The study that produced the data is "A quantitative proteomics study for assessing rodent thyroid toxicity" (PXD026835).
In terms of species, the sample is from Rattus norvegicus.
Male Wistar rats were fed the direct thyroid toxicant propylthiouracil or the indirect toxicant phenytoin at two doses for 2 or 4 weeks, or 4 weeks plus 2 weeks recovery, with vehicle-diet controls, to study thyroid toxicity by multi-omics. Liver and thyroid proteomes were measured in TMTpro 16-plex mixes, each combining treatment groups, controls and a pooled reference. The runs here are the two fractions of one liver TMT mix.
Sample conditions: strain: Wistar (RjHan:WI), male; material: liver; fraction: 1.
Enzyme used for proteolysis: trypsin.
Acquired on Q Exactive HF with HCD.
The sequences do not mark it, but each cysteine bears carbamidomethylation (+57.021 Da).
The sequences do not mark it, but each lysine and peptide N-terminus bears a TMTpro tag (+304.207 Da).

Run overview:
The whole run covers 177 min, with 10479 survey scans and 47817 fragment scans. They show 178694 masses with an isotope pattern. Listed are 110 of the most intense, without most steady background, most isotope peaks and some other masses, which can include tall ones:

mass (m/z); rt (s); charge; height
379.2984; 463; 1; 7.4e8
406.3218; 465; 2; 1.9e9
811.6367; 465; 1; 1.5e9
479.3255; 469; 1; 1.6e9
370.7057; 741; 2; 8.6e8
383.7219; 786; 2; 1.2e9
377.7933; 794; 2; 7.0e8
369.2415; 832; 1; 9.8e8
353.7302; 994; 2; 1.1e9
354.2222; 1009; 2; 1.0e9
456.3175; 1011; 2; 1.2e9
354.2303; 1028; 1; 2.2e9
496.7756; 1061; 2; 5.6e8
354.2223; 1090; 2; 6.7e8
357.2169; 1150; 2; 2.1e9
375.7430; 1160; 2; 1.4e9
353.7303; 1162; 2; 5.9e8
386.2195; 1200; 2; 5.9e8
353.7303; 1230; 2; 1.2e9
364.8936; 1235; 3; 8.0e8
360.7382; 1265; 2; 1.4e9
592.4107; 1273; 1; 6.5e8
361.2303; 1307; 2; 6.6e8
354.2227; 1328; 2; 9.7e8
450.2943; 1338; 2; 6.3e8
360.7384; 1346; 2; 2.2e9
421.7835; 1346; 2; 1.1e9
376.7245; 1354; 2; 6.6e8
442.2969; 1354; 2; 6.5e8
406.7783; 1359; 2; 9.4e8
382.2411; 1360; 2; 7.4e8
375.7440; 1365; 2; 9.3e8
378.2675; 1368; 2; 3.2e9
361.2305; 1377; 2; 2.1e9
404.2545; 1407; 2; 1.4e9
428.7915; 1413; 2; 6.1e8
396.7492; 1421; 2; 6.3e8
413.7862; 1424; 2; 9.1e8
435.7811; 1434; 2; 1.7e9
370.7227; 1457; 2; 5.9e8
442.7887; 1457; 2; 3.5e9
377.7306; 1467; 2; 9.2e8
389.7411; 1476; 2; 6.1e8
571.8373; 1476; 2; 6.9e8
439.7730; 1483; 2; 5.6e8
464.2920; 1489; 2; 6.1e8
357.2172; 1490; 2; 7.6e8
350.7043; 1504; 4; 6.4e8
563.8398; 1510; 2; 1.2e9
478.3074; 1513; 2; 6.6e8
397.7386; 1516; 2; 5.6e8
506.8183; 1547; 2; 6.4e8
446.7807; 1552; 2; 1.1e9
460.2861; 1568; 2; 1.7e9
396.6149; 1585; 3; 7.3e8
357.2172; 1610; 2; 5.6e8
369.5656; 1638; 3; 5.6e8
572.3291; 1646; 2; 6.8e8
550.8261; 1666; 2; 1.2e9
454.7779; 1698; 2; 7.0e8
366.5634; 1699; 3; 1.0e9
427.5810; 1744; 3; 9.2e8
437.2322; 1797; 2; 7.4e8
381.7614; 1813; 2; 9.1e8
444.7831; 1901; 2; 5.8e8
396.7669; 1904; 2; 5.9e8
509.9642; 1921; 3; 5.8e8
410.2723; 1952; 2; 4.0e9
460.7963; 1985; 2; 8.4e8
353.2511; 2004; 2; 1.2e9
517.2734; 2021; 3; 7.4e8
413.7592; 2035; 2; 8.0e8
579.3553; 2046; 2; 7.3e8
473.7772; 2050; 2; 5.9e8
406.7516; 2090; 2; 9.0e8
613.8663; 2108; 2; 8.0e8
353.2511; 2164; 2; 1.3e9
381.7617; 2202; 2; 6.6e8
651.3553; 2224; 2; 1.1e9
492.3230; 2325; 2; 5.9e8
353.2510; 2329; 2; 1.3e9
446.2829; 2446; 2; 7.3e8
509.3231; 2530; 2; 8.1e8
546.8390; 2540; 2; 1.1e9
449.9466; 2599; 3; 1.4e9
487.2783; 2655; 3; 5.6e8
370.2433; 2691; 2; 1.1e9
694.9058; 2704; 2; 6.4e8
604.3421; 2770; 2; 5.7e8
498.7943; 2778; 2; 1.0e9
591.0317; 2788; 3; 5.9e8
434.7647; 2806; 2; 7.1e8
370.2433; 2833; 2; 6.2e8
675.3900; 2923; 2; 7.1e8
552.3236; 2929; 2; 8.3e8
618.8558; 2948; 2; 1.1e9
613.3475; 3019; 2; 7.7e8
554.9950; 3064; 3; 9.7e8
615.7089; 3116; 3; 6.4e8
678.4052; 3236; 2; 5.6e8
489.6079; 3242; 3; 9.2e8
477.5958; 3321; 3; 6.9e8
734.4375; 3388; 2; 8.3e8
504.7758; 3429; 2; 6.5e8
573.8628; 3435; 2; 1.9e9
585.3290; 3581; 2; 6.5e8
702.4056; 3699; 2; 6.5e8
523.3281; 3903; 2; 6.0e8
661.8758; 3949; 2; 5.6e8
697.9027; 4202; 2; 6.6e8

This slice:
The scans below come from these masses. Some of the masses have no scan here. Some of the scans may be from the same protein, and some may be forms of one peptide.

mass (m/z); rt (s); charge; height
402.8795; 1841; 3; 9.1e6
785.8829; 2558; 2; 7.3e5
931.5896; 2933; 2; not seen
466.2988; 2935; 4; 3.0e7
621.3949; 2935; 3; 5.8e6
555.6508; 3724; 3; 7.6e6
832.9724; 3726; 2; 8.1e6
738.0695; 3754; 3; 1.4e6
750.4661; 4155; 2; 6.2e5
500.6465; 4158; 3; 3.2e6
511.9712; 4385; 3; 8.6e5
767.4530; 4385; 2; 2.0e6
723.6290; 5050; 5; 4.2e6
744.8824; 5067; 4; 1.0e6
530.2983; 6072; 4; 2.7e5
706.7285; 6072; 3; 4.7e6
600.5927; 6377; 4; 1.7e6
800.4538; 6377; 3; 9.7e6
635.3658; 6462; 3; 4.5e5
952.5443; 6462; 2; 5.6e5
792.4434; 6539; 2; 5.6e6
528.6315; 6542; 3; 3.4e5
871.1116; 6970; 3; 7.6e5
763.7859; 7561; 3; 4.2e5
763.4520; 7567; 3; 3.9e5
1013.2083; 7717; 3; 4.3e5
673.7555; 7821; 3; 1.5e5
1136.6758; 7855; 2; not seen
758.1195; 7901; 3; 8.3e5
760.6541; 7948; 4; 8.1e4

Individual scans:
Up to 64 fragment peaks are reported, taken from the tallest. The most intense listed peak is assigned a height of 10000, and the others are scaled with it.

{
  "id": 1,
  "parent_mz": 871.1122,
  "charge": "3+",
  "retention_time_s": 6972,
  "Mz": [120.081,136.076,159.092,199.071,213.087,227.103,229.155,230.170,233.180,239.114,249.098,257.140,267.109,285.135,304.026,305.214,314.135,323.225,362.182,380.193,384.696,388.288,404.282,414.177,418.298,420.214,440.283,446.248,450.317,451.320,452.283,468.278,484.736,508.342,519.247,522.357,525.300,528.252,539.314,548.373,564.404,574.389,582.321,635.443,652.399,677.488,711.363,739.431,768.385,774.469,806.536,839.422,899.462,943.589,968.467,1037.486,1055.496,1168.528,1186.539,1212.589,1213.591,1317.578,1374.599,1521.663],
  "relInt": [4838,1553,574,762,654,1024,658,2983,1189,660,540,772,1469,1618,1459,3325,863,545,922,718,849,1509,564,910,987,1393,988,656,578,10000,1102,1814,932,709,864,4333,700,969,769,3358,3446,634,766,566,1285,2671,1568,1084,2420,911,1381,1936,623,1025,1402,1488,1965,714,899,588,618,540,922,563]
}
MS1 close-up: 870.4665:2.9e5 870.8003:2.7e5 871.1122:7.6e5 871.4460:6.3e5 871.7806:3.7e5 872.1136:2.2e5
Ranked matches:
1) YGGEGAESMMGFFHELLK - very strong
Peak annotations: 451.320 y_1; 120.081 Imm-F; 564.404 y_2; 305.214 tag ion; 677.488 y_3; 768.385 b_5; 1055.496 b_8; 839.422 b_6; 468.278 b_1; 285.135 internal FH; 711.363 b_4; 136.076 Imm-Y; 1037.486 b_8-H2O; 267.109 internal HE; 968.467 b_7; 806.536 y_4; 943.589 y_5; 440.283 a_1; 362.182 internal HEL-H2O; 1374.599 b_11; 414.177 internal FHE; 1186.539 b_9; 257.140 internal FH-CO; 582.321 b_3; 380.193 internal HEL; 1168.528 b_9-H2O; 525.300 b_2; 239.114 internal HE-CO; 1521.663 b_12; 249.098 internal HE-H2O; 1317.578 b_10

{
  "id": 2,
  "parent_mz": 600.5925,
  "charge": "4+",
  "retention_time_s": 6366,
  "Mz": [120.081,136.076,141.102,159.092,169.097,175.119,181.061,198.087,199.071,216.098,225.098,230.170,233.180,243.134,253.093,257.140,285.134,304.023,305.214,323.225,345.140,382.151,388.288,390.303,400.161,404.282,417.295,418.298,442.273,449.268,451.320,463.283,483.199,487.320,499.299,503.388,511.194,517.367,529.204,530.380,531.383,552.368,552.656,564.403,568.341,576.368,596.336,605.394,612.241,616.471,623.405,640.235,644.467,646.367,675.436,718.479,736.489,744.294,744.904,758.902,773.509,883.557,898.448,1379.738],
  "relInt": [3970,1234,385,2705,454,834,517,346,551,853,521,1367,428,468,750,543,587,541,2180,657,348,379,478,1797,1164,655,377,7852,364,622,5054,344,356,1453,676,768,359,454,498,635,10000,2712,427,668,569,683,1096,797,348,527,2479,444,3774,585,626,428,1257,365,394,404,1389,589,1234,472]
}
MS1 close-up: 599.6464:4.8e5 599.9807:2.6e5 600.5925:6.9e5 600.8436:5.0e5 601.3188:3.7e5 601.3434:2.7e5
Ranked matches:
1) LLLESQEFDHFLATK - very strong
Peak annotations: 531.383 b_2; 418.298 b_1; 451.320 y_1; 120.081 Imm-F; 644.467 b_3; 552.368 y_2; 623.405 y_3; 305.214 tag ion; 390.303 a_1; 773.509 b_4; 736.489 y_4; 400.161 internal FDH; 596.336 precursor-NH3^4+; 216.098 internal SQ; 605.394 y_3-H2O; 503.388 a_2; 253.093 internal DH; 883.557 y_5; 285.134 internal HF; 257.140 internal HF-CO; 616.471 a_3; 225.098 internal DH-CO; 529.204 internal EFDH; 1379.738 b_9; 243.134 internal LE; 718.479 y_4-H2O; 758.902 b_10^2+; 345.140 internal ESQ; 198.087 internal SQ-H2O

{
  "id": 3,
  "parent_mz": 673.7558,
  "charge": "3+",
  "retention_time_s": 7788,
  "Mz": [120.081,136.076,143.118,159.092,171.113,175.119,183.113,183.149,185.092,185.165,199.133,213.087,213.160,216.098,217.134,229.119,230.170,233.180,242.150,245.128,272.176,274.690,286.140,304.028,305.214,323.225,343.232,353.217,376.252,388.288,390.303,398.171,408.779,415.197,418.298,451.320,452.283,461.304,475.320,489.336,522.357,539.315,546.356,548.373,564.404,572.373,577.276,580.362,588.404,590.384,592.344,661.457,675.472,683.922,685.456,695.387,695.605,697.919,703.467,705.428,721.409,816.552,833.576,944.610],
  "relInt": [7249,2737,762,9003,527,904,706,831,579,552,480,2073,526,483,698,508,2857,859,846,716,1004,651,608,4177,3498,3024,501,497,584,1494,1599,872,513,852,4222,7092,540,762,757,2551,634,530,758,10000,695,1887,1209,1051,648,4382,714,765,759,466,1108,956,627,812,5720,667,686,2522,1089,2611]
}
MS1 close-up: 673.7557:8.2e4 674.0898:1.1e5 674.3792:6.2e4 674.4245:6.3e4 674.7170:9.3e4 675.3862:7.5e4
Ranked matches:
1) IATLLQWLDLPK - very strong
Peak annotations: 548.373 y_2; 159.092 Imm-W; 451.320 y_1; 703.467 b_4; 590.384 b_3; 418.298 b_1; 305.214 tag ion; 944.610 b_6; 489.336 b_2; 816.552 b_5; 572.373 b_3-H2O; 390.303 a_1; 685.456 b_4-H2O; 415.197 internal WLD; 242.150 internal LQ; 661.457 y_3; 675.472 a_4; 274.690 y_2^2+; 229.119 internal LD

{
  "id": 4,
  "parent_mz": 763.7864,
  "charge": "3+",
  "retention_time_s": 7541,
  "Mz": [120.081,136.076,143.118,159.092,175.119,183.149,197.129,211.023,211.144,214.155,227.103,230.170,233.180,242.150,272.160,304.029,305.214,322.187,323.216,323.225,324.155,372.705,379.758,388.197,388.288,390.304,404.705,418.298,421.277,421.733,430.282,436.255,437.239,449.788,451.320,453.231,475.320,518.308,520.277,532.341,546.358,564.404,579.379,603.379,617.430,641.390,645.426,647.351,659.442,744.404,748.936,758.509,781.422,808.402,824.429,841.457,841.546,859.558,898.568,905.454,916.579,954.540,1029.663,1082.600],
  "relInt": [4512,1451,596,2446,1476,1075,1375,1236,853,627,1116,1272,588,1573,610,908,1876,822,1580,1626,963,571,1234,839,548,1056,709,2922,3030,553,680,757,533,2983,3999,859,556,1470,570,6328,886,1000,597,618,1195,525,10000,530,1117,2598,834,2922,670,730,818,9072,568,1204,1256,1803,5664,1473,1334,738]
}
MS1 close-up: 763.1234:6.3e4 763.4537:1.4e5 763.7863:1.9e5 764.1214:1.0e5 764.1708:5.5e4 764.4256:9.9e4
Ranked matches:
1) LNLLTGLLQLPPELM(+15.99)FR picked at isotope +1 - very strong
Peak annotations: 645.426 b_3; 841.457 y_7-CH4SO; 532.341 b_2; 916.579 b_6; 120.081 Imm-F; 418.298 b_1; 758.509 b_4; 744.404 y_6-CH4SO; 305.214 tag ion; 905.454 y_7; 242.150 internal LQ; 175.119 y_1; 954.540 y_8-CH4SO; 518.308 y_4-CH4SO; 1029.663 b_7; 898.568 b_6-H2O; 859.558 b_5; 617.430 a_3; 227.103 internal PE; 183.149 internal LP-CO; 390.304 a_1; 324.155 internal PPE; 453.231 y_7^2+; 211.144 internal LP; 322.187 y_2; 436.255 internal QLPP; 1082.600 y_9-CH4SO; 808.402 y_6; 404.705 y_6^2+; 214.155 internal LQ-CO; 272.160 internal LTG; 372.705 y_6-CH4SO^2+; 841.546 b_5-H2O; 437.239 internal LPPE; 647.351 y_5-CH4SO

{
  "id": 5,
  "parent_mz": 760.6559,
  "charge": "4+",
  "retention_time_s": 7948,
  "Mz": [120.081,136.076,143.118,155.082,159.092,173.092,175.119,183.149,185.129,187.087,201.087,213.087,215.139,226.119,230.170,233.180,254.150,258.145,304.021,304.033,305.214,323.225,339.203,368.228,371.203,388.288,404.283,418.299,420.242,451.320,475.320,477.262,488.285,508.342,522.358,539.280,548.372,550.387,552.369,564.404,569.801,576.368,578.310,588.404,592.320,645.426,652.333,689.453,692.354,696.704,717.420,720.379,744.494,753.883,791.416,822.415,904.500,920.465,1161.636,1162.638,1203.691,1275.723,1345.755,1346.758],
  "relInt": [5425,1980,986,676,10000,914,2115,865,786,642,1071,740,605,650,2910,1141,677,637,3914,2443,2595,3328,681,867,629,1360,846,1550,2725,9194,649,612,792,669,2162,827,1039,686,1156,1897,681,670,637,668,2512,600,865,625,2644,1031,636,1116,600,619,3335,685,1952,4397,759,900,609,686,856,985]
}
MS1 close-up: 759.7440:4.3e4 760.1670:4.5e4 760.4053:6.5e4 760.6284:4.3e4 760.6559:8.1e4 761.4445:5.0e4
Ranked matches:
1) N(+0.98)GTNLDWATAETLALGSLLAQGFNVR picked at isotope +2 - strong
Peak annotations: 159.092 Imm-W; 120.081 Imm-F; 920.465 b_6; 791.416 y_7; 420.242 b_1; 692.354 b_4; 305.214 tag ion; 592.320 y_5; 175.119 y_1; 904.500 y_8; 720.379 y_6; 1346.758 y_13 13C; 1162.638 y_11 13C; 1345.755 y_13; 1161.636 y_11; 578.310 b_3; 258.145 internal LGS; 371.203 y_3-NH3; 477.262 b_2

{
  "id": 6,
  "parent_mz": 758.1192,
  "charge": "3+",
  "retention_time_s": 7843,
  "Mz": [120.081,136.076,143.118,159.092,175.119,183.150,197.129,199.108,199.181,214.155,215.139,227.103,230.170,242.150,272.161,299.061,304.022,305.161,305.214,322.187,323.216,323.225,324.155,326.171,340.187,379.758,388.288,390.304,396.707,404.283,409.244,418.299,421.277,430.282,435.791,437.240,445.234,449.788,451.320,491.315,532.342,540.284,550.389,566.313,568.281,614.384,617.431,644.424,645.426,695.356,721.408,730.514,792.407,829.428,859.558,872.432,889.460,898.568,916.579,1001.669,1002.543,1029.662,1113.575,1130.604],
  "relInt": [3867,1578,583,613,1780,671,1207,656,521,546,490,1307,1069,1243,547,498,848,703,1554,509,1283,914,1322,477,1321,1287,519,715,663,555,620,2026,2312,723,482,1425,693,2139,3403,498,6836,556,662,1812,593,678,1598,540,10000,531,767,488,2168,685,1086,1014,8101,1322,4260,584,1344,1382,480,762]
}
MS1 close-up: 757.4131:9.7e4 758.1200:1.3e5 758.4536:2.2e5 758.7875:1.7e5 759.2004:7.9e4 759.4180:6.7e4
Ranked matches:
1) LNLLTGLLQLPPELMFR - very strong
Peak annotations: 645.426 b_3; 889.460 y_7; 532.342 b_2; 916.579 b_6; 120.081 Imm-F; 792.407 y_6; 418.299 b_1; 566.313 y_4; 175.119 y_1; 617.431 a_3; 305.214 tag ion; 437.240 internal LPPE; 1029.662 b_7; 1002.543 y_8; 324.155 internal PPE; 898.568 b_6-H2O; 340.187 internal PEL; 227.103 internal PE; 242.150 internal LQ; 197.129 internal LT-H2O; 859.558 b_5; 872.432 y_7-NH3; 1130.604 y_9; 390.304 a_1; 305.161 y_2-NH3; 445.234 y_7^2+; 396.707 y_6^2+; 199.108 internal PE-CO; 568.281 internal PPELM; 1001.669 a_7; 272.161 internal LTG; 214.155 internal LQ-CO; 695.356 y_5; 322.187 y_2; 215.139 internal LT; 1113.575 y_9-NH3

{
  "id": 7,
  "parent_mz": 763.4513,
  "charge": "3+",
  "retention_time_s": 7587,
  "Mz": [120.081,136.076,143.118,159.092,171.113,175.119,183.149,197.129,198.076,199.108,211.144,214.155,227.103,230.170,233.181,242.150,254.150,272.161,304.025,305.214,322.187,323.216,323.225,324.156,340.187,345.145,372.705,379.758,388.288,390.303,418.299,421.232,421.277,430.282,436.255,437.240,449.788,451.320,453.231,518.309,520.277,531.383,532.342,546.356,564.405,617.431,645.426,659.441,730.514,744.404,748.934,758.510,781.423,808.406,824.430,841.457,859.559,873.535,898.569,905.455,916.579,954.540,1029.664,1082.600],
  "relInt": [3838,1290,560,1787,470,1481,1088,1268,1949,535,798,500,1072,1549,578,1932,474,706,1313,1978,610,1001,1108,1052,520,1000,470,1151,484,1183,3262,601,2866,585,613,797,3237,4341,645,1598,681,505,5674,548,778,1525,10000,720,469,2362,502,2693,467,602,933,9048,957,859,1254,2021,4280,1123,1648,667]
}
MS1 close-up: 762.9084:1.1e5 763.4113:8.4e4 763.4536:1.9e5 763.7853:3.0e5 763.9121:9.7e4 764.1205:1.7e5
Compared with scan 6, this peptide measures about 16.00 Da heavier. The peaks in common include that scan's b_1, b_2, b_3, b_5, b_6, b_7, y_1 and y_2. Moved by the same mass, divided by the ion's charge: scan 6's y_6 to 808.406, y_7 to 905.455, y_7^2+ to 453.231.
Ranked matches:
1) LNLLTGLLQLPPELM(+15.99)FR - very strong
Peak annotations: 645.426 b_3; 841.457 y_7-CH4SO; 532.342 b_2; 916.579 b_6; 120.081 Imm-F; 418.299 b_1; 758.510 b_4; 744.404 y_6-CH4SO; 905.455 y_7; 305.214 tag ion; 242.150 internal LQ; 1029.664 b_7; 518.309 y_4-CH4SO; 617.431 a_3; 175.119 y_1; 898.569 b_6-H2O; 390.303 a_1; 954.540 y_8-CH4SO; 183.149 internal LP-CO; 227.103 internal PE; 324.156 internal PPE; 859.559 b_5; 211.144 internal LP; 437.240 internal LPPE; 272.161 internal LTG; 1082.600 y_9-CH4SO; 453.231 y_7^2+; 436.255 internal QLPP; 322.187 y_2; 808.406 y_6; 421.232 y_7-CH4SO^2+; 143.118 internal GL-CO; 199.108 internal PE-CO; 340.187 internal PEL; 214.155 internal LQ-CO; 254.150 internal LTG-H2O; 171.113 internal GL; 730.514 a_4

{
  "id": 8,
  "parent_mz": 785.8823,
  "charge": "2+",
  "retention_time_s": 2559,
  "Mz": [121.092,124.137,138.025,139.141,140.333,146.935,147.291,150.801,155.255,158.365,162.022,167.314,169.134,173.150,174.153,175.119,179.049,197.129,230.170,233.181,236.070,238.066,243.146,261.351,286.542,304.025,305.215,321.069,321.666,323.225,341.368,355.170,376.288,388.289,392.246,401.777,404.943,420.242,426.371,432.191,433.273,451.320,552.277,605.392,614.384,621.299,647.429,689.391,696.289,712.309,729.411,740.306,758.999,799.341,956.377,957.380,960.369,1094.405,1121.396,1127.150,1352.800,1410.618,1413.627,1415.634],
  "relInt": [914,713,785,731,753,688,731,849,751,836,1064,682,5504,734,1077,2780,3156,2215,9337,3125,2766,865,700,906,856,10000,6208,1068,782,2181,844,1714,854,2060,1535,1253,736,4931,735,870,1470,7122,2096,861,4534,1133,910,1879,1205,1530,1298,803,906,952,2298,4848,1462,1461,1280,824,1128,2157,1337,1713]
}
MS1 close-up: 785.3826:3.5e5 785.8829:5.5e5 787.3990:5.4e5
Ranked matches:
1) DCCTDYK picked at isotope +1 - strong
Peak annotations: 451.320 y_1; 305.215 tag ion; 420.242 b_1; 957.380 b_5 13C; 614.384 y_2; 956.377 b_5; 552.277 a_2; 392.246 a_1; 712.309 a_3; 729.411 y_3; 740.306 b_3

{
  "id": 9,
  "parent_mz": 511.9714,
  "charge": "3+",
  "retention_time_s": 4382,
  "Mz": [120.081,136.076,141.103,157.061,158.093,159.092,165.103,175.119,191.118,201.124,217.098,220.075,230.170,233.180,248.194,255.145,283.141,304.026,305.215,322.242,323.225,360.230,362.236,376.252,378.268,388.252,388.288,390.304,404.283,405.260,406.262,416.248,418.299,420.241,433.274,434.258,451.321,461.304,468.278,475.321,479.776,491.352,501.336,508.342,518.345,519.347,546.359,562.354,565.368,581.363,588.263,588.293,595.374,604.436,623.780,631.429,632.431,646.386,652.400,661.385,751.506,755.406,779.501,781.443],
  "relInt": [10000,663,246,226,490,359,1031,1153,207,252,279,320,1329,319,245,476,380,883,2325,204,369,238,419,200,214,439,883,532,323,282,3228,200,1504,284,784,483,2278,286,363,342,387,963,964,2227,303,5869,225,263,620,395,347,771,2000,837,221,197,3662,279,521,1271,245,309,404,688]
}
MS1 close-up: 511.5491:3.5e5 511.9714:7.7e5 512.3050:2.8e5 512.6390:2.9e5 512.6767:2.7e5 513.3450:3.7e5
Ranked matches:
1) TLIFCSGK - very strong
Peak annotations: 120.081 Imm-F; 519.347 b_2; 632.431 b_3; 406.262 b_1; 305.215 tag ion; 451.321 y_1; 508.342 y_2; 595.374 y_3; 501.336 b_2-H2O; 491.352 a_2; 604.436 a_3; 779.501 b_4; 755.406 y_4; 751.506 a_4; 378.268 a_1

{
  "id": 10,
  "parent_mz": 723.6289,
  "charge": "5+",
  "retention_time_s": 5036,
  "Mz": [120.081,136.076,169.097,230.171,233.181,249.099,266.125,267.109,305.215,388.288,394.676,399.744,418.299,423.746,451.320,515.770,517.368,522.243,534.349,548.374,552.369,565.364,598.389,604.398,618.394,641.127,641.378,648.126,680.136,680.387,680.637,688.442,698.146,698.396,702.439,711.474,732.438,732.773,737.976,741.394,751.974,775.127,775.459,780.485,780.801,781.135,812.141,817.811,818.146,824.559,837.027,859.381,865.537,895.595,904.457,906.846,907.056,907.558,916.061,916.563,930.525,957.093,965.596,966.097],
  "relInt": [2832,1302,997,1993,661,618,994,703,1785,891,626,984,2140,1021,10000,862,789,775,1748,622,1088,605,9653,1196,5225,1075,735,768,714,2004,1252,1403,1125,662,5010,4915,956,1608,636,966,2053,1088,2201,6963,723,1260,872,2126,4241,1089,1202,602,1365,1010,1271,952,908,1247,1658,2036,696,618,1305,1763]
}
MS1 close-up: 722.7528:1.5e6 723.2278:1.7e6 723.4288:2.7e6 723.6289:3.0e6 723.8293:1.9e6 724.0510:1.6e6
Ranked matches:
1) LVSRPPLPAPAVGIGTVHQQQHEAILFK picked at isotope +2 - very strong
Peak annotations: 451.320 y_1; 598.389 y_2; 780.485 b_13^2+; 618.394 b_9^2+; 702.439 b_11^2+; 711.474 y_3; 818.146 b_21^3+ 13C; 120.081 Imm-F; 775.459 b_20^3+ 13C; 418.299 b_1; 817.811 b_21^3+; 751.974 b_12^2+; 916.563 b_16^2+ 13C; 305.215 tag ion; 966.097 b_17^2+ 13C; 534.349 b_7^2+; 916.061 b_16^2+; 732.773 b_19^3+ 13C; 865.537 b_15^2+; 965.596 b_17^2+; 907.558 b_16-H2O^2+ 13C; 837.027 b_14^2+; 604.398 b_3; 824.559 y_4; 775.127 b_20^3+; 895.595 y_5; 169.097 internal PA; 266.125 internal HQ; 732.438 b_19^3+; 907.056 b_16-H2O^2+; 517.368 b_2; 522.243 internal HQQQ; 267.109 internal HE; 249.099 internal HE-H2O

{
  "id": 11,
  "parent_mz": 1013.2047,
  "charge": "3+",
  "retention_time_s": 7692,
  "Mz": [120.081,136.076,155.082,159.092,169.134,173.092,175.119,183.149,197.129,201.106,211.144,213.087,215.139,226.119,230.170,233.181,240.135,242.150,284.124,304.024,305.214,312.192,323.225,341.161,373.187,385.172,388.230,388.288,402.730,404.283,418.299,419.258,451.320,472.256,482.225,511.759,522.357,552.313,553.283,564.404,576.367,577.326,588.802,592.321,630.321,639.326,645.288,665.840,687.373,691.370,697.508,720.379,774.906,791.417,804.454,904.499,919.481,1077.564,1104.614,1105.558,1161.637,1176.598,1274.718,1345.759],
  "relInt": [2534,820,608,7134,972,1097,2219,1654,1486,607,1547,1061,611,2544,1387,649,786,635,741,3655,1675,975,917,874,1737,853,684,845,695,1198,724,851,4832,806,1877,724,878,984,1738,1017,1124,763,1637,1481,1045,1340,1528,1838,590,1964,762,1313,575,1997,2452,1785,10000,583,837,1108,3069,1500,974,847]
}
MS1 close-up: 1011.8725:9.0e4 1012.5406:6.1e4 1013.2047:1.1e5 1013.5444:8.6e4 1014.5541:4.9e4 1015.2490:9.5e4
Ranked matches:
1) NGTNLDWATAETLALGSLLAQGFNVR picked at isotope +1 - very strong
Peak annotations: 919.481 b_6; 159.092 Imm-W; 1161.637 y_11; 120.081 Imm-F; 804.454 b_5; 175.119 y_1; 791.417 y_7; 691.370 b_4; 904.499 y_8; 305.214 tag ion; 1176.598 b_8; 197.129 internal TL-H2O; 592.321 y_5; 720.379 y_6; 1105.558 b_7; 173.092 internal AT; 1274.718 y_12; 419.258 b_1; 1345.759 y_13; 1104.614 y_10; 577.326 b_3; 388.230 y_3; 242.150 internal ALG; 215.139 internal TL; 155.082 internal AT-H2O; 1077.564 a_7

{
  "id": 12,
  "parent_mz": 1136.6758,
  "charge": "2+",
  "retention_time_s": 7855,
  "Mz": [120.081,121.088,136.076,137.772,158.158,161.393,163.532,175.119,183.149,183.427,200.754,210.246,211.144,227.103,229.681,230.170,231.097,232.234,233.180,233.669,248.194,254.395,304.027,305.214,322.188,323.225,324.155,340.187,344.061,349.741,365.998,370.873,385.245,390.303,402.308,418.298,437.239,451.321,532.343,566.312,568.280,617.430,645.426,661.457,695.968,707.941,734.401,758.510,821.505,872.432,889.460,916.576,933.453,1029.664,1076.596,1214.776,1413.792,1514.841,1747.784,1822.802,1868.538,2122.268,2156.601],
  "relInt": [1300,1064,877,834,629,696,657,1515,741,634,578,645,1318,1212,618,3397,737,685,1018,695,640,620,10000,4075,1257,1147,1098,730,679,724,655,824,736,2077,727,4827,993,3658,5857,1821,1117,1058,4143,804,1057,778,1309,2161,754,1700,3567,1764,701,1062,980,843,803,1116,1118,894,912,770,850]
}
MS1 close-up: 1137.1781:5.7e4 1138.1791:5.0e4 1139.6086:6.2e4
The same neutral mass as scan 6, at another charge and at about the same time. Shared peaks include scan 6's b_2, b_3, b_6, b_7, y_1, y_2, y_4 and y_7.
Ranked matches:
1) LNLLTGLLQLPPELMFR - very strong
Peak annotations: 532.343 b_2; 418.298 b_1; 645.426 b_3; 305.214 tag ion; 889.460 y_7; 758.510 b_4; 390.303 a_1; 566.312 y_4; 916.576 b_6; 872.432 y_7-NH3; 175.119 y_1; 120.081 Imm-F; 322.188 y_2; 568.280 internal PPELM; 1514.841 y_13; 324.155 internal PPE; 1029.664 b_7; 617.430 a_3; 437.239 internal LPPE; 1413.792 y_12; 385.245 internal LLTG; 340.187 internal PEL

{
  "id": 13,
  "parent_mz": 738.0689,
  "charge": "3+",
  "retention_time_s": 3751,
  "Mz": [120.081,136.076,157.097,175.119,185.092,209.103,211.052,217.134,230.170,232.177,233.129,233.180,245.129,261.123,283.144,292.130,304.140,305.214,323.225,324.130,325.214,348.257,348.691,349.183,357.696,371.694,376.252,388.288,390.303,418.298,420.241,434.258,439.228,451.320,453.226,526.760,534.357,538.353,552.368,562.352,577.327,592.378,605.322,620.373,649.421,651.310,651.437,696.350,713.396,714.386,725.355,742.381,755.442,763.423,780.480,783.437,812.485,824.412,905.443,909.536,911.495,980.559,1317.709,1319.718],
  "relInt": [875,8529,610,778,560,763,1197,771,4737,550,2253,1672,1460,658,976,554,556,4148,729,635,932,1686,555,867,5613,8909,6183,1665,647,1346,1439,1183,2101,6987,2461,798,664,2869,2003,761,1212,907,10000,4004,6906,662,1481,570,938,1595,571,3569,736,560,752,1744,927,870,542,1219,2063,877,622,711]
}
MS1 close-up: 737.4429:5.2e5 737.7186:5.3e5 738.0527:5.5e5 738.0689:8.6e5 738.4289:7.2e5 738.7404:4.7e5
Ranked matches:
1) APFYQPSHAEELSK - very strong
Peak annotations: 136.076 Imm-Y; 451.320 y_1; 376.252 b_1; 305.214 tag ion; 620.373 b_3; 538.353 y_2; 911.495 b_5; 783.437 b_4; 348.257 a_1; 651.437 y_3; 592.378 a_3; 980.559 y_6; 120.081 Imm-F; 780.480 y_4; 755.442 a_4

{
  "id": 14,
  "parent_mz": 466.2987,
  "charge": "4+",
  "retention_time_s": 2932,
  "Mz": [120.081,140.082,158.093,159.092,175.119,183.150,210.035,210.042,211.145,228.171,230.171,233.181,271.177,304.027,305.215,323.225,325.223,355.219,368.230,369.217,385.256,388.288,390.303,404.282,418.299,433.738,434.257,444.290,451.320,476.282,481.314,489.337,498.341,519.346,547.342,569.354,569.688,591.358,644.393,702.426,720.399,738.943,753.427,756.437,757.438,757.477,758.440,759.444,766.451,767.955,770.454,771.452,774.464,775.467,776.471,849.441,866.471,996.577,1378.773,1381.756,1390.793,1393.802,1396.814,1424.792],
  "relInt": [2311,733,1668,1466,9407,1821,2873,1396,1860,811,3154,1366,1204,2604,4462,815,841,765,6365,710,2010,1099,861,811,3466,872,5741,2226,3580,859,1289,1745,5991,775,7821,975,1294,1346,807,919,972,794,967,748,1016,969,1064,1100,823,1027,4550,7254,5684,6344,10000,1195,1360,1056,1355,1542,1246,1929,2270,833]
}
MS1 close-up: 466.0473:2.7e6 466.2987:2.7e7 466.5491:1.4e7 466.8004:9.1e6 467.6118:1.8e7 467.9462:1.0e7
Ranked matches:
1) RFEELKK - strong
Peak annotations: 305.215 tag ion; 451.320 y_1; 120.081 Imm-F; 866.471 b_4; 591.358 b_2-NH3; 849.441 b_4-NH3; 720.399 b_3-NH3; 433.738 b_4^2+; 369.217 b_3^2+

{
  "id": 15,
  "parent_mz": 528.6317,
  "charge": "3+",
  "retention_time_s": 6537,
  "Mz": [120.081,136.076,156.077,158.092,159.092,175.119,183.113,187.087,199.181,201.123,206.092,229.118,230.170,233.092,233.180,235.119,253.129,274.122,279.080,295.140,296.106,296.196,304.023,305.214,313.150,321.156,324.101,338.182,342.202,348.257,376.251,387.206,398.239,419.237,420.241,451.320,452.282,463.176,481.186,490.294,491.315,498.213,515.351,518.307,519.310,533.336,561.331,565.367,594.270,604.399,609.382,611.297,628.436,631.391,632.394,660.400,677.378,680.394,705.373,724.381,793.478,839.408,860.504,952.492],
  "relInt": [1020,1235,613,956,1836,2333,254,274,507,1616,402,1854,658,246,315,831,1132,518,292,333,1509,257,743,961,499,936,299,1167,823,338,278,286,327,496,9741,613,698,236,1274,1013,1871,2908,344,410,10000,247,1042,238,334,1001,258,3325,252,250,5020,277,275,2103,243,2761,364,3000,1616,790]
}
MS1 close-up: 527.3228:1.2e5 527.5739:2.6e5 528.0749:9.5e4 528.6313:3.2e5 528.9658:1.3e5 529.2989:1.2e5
Ranked matches:
1) DVIIDLLCYR - very strong
Peak annotations: 519.310 b_2; 420.241 b_1; 632.394 b_3; 611.297 y_4; 839.408 y_6; 498.213 y_3; 724.381 y_5; 175.119 y_1; 491.315 a_2; 229.118 internal ID; 201.123 internal ID-CO; 860.504 b_5; 296.106 internal CY-CO; 481.186 y_3-NH3; 136.076 Imm-Y; 338.182 y_2; 604.399 a_3; 305.214 tag ion; 158.092 y_1-NH3; 321.156 y_2-NH3; 342.202 internal IID; 952.492 y_7; 274.122 internal LC; 594.270 y_4-NH3; 324.101 internal CY; 387.206 internal LLC

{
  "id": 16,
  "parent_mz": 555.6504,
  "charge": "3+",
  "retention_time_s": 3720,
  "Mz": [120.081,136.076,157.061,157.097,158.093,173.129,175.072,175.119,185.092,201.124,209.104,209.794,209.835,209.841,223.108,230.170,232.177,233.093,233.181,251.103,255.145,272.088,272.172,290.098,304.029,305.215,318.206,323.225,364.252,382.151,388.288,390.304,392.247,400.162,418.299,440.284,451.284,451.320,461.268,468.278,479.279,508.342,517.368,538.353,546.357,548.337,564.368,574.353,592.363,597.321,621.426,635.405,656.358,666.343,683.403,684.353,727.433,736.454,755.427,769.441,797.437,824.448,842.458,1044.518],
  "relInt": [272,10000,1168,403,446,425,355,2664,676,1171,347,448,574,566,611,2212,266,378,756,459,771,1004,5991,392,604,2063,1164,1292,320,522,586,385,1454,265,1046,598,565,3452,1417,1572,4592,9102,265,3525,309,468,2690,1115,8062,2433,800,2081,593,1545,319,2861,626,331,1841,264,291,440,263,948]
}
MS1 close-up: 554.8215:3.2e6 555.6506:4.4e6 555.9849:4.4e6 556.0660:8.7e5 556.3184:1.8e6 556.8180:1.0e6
Ranked matches:
1) SSLYSSDIGK - very strong
Peak annotations: 136.076 Imm-Y; 508.342 y_2; 592.363 b_3; 479.279 b_2; 451.320 y_1; 564.368 a_3; 305.215 tag ion; 755.427 b_4; 392.247 b_1; 461.268 b_2-H2O; 201.124 internal SL; 157.061 internal SS-H2O; 574.353 b_3-H2O; 272.088 internal SSD-H2O; 1044.518 b_7; 621.426 y_3; 727.433 a_4; 223.108 internal YS-CO; 451.284 a_2; 251.103 internal YS; 824.448 b_5-H2O; 173.129 internal SL-CO; 290.098 internal SSD; 233.093 internal YS-H2O; 175.072 internal SS; 736.454 y_4; 364.252 a_1; 842.458 b_5

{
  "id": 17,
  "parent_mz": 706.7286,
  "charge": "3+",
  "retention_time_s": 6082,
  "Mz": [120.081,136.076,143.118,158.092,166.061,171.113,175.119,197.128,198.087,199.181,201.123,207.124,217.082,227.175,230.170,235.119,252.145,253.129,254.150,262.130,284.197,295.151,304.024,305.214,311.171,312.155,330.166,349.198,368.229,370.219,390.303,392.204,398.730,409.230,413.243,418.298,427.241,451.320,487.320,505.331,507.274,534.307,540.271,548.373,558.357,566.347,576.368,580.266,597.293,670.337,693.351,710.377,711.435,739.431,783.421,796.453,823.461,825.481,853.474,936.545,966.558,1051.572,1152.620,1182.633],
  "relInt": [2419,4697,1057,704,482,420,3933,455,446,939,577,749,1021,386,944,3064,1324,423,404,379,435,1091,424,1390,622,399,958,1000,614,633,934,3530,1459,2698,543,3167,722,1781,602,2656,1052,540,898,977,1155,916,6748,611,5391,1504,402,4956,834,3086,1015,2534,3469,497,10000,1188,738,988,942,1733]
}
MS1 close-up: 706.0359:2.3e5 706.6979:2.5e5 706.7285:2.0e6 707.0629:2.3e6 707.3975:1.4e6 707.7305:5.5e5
Ranked matches:
1) LSAYGGITDIIIGMPHR - very strong
Peak annotations: 853.474 b_6; 576.368 b_3; 597.293 y_5; 710.377 y_6; 136.076 Imm-Y; 175.119 y_1; 392.204 y_3-NH3; 823.461 y_7; 418.298 b_1; 739.431 b_4; 235.119 internal PH; 409.230 y_3; 505.331 b_2; 796.453 b_5; 1182.633 b_9; 305.214 tag ion; 936.545 y_8; 558.357 b_3-H2O; 295.151 y_2-NH3; 143.118 internal GI-CO; 217.082 internal TD; 1051.572 y_9; 548.373 a_3; 330.166 internal ITD; 1152.620 y_10; 199.181 internal II-CO; 390.303 a_1; 540.271 y_4; 711.435 a_4; 207.124 internal PH-CO; 966.558 b_7; 158.092 y_1-NH3; 580.266 y_5-NH3; 487.320 b_2-H2O; 825.481 a_6; 284.197 internal IIG; 171.113 internal GI; 693.351 y_6-NH3; 312.155 internal ITD-H2O; 227.175 internal II

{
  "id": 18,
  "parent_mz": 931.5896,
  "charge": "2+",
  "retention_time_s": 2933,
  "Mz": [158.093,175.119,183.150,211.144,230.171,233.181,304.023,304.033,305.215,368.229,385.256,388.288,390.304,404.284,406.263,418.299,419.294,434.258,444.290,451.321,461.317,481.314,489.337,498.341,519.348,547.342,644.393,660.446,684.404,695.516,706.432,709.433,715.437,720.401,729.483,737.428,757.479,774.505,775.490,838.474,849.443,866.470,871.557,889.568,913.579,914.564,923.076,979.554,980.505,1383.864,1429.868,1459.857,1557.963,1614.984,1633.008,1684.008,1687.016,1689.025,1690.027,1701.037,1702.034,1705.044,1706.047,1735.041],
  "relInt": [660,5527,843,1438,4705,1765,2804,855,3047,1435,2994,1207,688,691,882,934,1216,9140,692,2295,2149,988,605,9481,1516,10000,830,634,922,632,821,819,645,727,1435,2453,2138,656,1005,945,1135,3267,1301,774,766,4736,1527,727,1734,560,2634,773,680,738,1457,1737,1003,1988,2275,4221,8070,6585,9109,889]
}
Ranked matches:
1) RFEELKK - strong
Peak annotations: 866.470 b_4; 305.215 tag ion; 737.428 b_3; 451.321 y_1; 461.317 b_1; 923.076 precursor-NH3^2+; 849.443 b_4-NH3; 838.474 a_4; 706.432 b_6^2+; 709.433 a_3; 979.554 b_5; 720.401 b_3-NH3

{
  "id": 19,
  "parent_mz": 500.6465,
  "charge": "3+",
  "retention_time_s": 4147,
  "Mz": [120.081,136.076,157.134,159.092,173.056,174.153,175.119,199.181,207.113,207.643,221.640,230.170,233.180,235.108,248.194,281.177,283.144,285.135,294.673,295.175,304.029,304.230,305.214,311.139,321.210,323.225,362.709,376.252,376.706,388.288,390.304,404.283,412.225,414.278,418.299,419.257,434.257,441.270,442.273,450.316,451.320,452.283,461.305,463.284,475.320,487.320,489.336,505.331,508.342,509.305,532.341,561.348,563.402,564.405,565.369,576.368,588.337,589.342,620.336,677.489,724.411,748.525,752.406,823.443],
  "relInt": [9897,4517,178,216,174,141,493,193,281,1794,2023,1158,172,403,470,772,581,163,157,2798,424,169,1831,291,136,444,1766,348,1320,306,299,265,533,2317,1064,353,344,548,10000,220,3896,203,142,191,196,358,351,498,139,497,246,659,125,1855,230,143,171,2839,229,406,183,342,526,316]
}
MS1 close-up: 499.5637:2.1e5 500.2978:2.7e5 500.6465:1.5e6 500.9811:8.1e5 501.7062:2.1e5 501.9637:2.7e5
Ranked matches:
1) HFYALLK - very strong
Peak annotations: 442.273 b_1; 120.081 Imm-F; 136.076 Imm-Y; 451.320 y_1; 589.342 b_2; 295.175 b_2^2+; 414.278 a_1; 221.640 b_1^2+; 564.405 y_2; 305.214 tag ion; 376.706 b_3^2+; 561.348 a_2; 283.144 internal FY-CO; 412.225 b_4^2+; 752.406 b_3; 677.489 y_3; 235.108 internal YA; 748.525 y_4; 823.443 b_4; 311.139 internal FY; 207.113 internal YA-CO; 724.411 a_3

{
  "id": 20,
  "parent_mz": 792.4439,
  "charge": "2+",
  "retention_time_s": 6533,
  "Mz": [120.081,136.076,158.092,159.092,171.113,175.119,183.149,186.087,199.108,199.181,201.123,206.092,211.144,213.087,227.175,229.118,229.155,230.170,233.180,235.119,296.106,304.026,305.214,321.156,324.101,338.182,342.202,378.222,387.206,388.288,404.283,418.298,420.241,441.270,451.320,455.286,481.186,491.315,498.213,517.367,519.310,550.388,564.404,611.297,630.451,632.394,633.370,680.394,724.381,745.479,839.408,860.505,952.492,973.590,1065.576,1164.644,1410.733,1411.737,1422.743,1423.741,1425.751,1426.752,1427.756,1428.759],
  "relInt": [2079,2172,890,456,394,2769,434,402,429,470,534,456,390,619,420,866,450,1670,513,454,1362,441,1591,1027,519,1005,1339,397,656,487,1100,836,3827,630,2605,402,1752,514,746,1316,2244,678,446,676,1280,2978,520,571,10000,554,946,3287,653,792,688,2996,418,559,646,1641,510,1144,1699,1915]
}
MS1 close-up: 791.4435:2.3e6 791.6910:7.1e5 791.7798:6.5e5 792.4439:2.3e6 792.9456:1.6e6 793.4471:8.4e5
Same neutral mass as scan 15, at another charge and at about the same time. Recurring here: that scan's b_5, y_1, y_2, y_3, y_4, y_5, y_6 and y_7.
Ranked matches:
1) DVIIDLLCYR - very strong
Peak annotations: 724.381 y_5; 420.241 b_1; 860.505 b_5; 1164.644 y_9; 632.394 b_3; 175.119 y_1; 519.310 b_2; 136.076 Imm-Y; 481.186 y_3-NH3; 305.214 tag ion; 296.106 internal CY-CO; 342.202 internal IID; 321.156 y_2-NH3; 338.182 y_2; 839.408 y_6; 158.092 y_1-NH3; 229.118 internal ID; 973.590 b_6; 498.213 y_3; 1065.576 y_8; 611.297 y_4; 387.206 internal LLC; 952.492 y_7; 441.270 internal VIID; 745.479 b_4; 201.123 internal ID-CO; 324.101 internal CY; 491.315 a_2; 199.181 internal II-CO; 227.175 internal II; 455.286 internal IIDL

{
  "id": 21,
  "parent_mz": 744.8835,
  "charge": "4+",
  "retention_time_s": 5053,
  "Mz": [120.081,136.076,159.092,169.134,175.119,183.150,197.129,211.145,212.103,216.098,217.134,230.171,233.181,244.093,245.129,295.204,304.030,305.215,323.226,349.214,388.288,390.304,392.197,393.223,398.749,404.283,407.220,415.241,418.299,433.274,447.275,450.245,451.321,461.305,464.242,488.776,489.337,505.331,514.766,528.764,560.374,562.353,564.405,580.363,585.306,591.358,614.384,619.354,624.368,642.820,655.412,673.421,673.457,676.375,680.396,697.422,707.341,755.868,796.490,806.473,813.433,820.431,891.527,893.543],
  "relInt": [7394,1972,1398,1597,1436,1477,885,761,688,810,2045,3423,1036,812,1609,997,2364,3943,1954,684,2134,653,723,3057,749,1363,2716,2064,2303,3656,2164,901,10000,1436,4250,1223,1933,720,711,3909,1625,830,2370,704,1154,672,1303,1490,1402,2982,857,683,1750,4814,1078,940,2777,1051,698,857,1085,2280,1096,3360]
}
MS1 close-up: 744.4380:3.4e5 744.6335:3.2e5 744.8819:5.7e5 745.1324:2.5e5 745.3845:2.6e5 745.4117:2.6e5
Ranked matches:
1) QWGHNELDEPFFTNPVM(+15.99)YK - strong
Peak annotations: 451.321 y_1; 120.081 Imm-F; 676.375 b_3; 464.242 b_5^2+; 305.215 tag ion; 528.764 b_6^2+; 433.274 b_1; 893.543 y_5-CH4SO; 642.820 b_8^2+; 707.341 b_9^2+; 407.220 b_4^2+; 217.134 internal PF-CO; 136.076 Imm-Y; 245.129 internal PF; 169.134 internal PV-CO; 619.354 b_2; 159.092 Imm-W; 614.384 y_2; 585.306 b_7^2+; 813.433 b_4; 755.868 b_10^2+; 697.422 y_3-CH4SO; 197.129 internal PV; 244.093 internal NE; 216.098 internal TN; 392.197 internal PFF; 796.490 y_4-CH4SO; 212.103 internal NP; 591.358 a_2

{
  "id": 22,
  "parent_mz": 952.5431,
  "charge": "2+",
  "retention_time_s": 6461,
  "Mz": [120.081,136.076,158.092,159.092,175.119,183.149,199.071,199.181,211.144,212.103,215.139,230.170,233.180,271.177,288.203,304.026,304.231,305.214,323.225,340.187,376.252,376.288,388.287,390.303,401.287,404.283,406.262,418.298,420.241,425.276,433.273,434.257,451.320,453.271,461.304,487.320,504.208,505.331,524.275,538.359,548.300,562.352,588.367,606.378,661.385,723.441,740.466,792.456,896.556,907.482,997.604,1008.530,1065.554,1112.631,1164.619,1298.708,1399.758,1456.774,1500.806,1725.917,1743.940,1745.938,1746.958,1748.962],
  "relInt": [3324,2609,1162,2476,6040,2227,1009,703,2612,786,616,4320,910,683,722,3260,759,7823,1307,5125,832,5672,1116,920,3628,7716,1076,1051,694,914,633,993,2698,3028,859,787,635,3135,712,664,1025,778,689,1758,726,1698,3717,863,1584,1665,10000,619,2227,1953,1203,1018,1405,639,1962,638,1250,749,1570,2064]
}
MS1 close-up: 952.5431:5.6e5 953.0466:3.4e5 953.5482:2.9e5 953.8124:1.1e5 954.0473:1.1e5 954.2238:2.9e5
Ranked matches:
1) VTTWDTGVPLELLR - very strong
Peak annotations: 997.604 y_9; 305.214 tag ion; 404.283 b_1; 175.119 y_1; 376.288 a_1; 340.187 internal PLE; 740.466 y_6; 401.287 y_3; 505.331 b_2; 453.271 internal PLEL; 211.144 internal PL; 159.092 Imm-W; 183.149 internal PL-CO; 1065.554 b_7; 1500.806 y_13; 1112.631 y_10; 606.378 b_3; 723.441 y_6-NH3; 907.482 b_5; 896.556 y_8; 1399.758 y_12; 1164.619 b_8; 158.092 y_1-NH3; 1298.708 y_11; 792.456 b_4; 487.320 b_2-H2O; 288.203 y_2; 588.367 b_3-H2O; 271.177 y_2-NH3; 504.208 internal TTWD; 1008.530 b_6

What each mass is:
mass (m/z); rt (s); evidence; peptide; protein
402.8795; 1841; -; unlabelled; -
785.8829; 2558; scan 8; DCCTDYK picked at isotope +1; Enpp3
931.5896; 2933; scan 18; RFEELKK; Dhtkd1 (or a close relative)
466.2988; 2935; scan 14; RFEELKK; Dhtkd1 (or a close relative)
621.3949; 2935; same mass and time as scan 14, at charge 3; RFEELKK; Dhtkd1 (or a close relative)
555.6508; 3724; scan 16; SSLYSSDIGK; Dhtkd1
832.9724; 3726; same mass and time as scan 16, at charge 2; SSLYSSDIGK; Dhtkd1
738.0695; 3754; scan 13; APFYQPSHAEELSK; Enpp3
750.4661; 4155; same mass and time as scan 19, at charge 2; HFYALLK; Dhtkd1
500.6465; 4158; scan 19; HFYALLK; Dhtkd1
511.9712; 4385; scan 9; TLIFCSGK; Dhtkd1
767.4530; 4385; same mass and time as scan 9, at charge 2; TLIFCSGK; Dhtkd1
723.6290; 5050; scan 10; LVSRPPLPAPAVGIGTVHQQQHEAILFK picked at isotope +2; Dhtkd1
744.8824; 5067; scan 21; QWGHNELDEPFFTNPVM(+15.99)YK; Dhtkd1
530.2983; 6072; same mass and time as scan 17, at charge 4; LSAYGGITDIIIGMPHR; Dhtkd1
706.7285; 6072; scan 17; LSAYGGITDIIIGMPHR; Dhtkd1
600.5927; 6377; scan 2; LLLESQEFDHFLATK; Dhtkd1
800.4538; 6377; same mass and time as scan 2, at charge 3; LLLESQEFDHFLATK; Dhtkd1
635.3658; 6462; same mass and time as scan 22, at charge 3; VTTWDTGVPLELLR; Dhtkd1
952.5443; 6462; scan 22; VTTWDTGVPLELLR; Dhtkd1
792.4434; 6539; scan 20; DVIIDLLCYR; Dhtkd1
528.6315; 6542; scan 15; DVIIDLLCYR; Dhtkd1
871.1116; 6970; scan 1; YGGEGAESMMGFFHELLK; Dhtkd1
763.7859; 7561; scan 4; LNLLTGLLQLPPELM(+15.99)FR picked at isotope +1; Dhtkd1
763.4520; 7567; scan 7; LNLLTGLLQLPPELM(+15.99)FR; Dhtkd1
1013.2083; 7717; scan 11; NGTNLDWATAETLALGSLLAQGFNVR picked at isotope +1; Dhtkd1
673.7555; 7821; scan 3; IATLLQWLDLPK; Enpp3
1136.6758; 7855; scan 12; LNLLTGLLQLPPELMFR; Dhtkd1
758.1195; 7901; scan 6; LNLLTGLLQLPPELMFR; Dhtkd1
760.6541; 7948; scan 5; N(+0.98)GTNLDWATAETLALGSLLAQGFNVR picked at isotope +2; Dhtkd1

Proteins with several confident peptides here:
- Scans 1, 2, 4, 5, 6, 7, 9, 10, 11, 12, 14, 15, 16, 17, 18, 19, 20, 21 and 22: 13 peptides of 2-oxoadipate dehydrogenase complex component E1 (Dhtkd1, Q4KLP0). These scans cover residues 149-155, 169-183, 190-224, 227-243, 379-388, 422-450, 519-532, 565-590, 804-818 and 889-916 of its 920 residues. 1 of the peptides could also come from a close relative.
- Scans 3, 8 and 13: 3 peptides of Ectonucleotide pyrophosphatase/phosphodiesterase family member 3 (Enpp3, P97675). These scans cover residues 125-131, 300-311 and 545-558 of its 875 residues.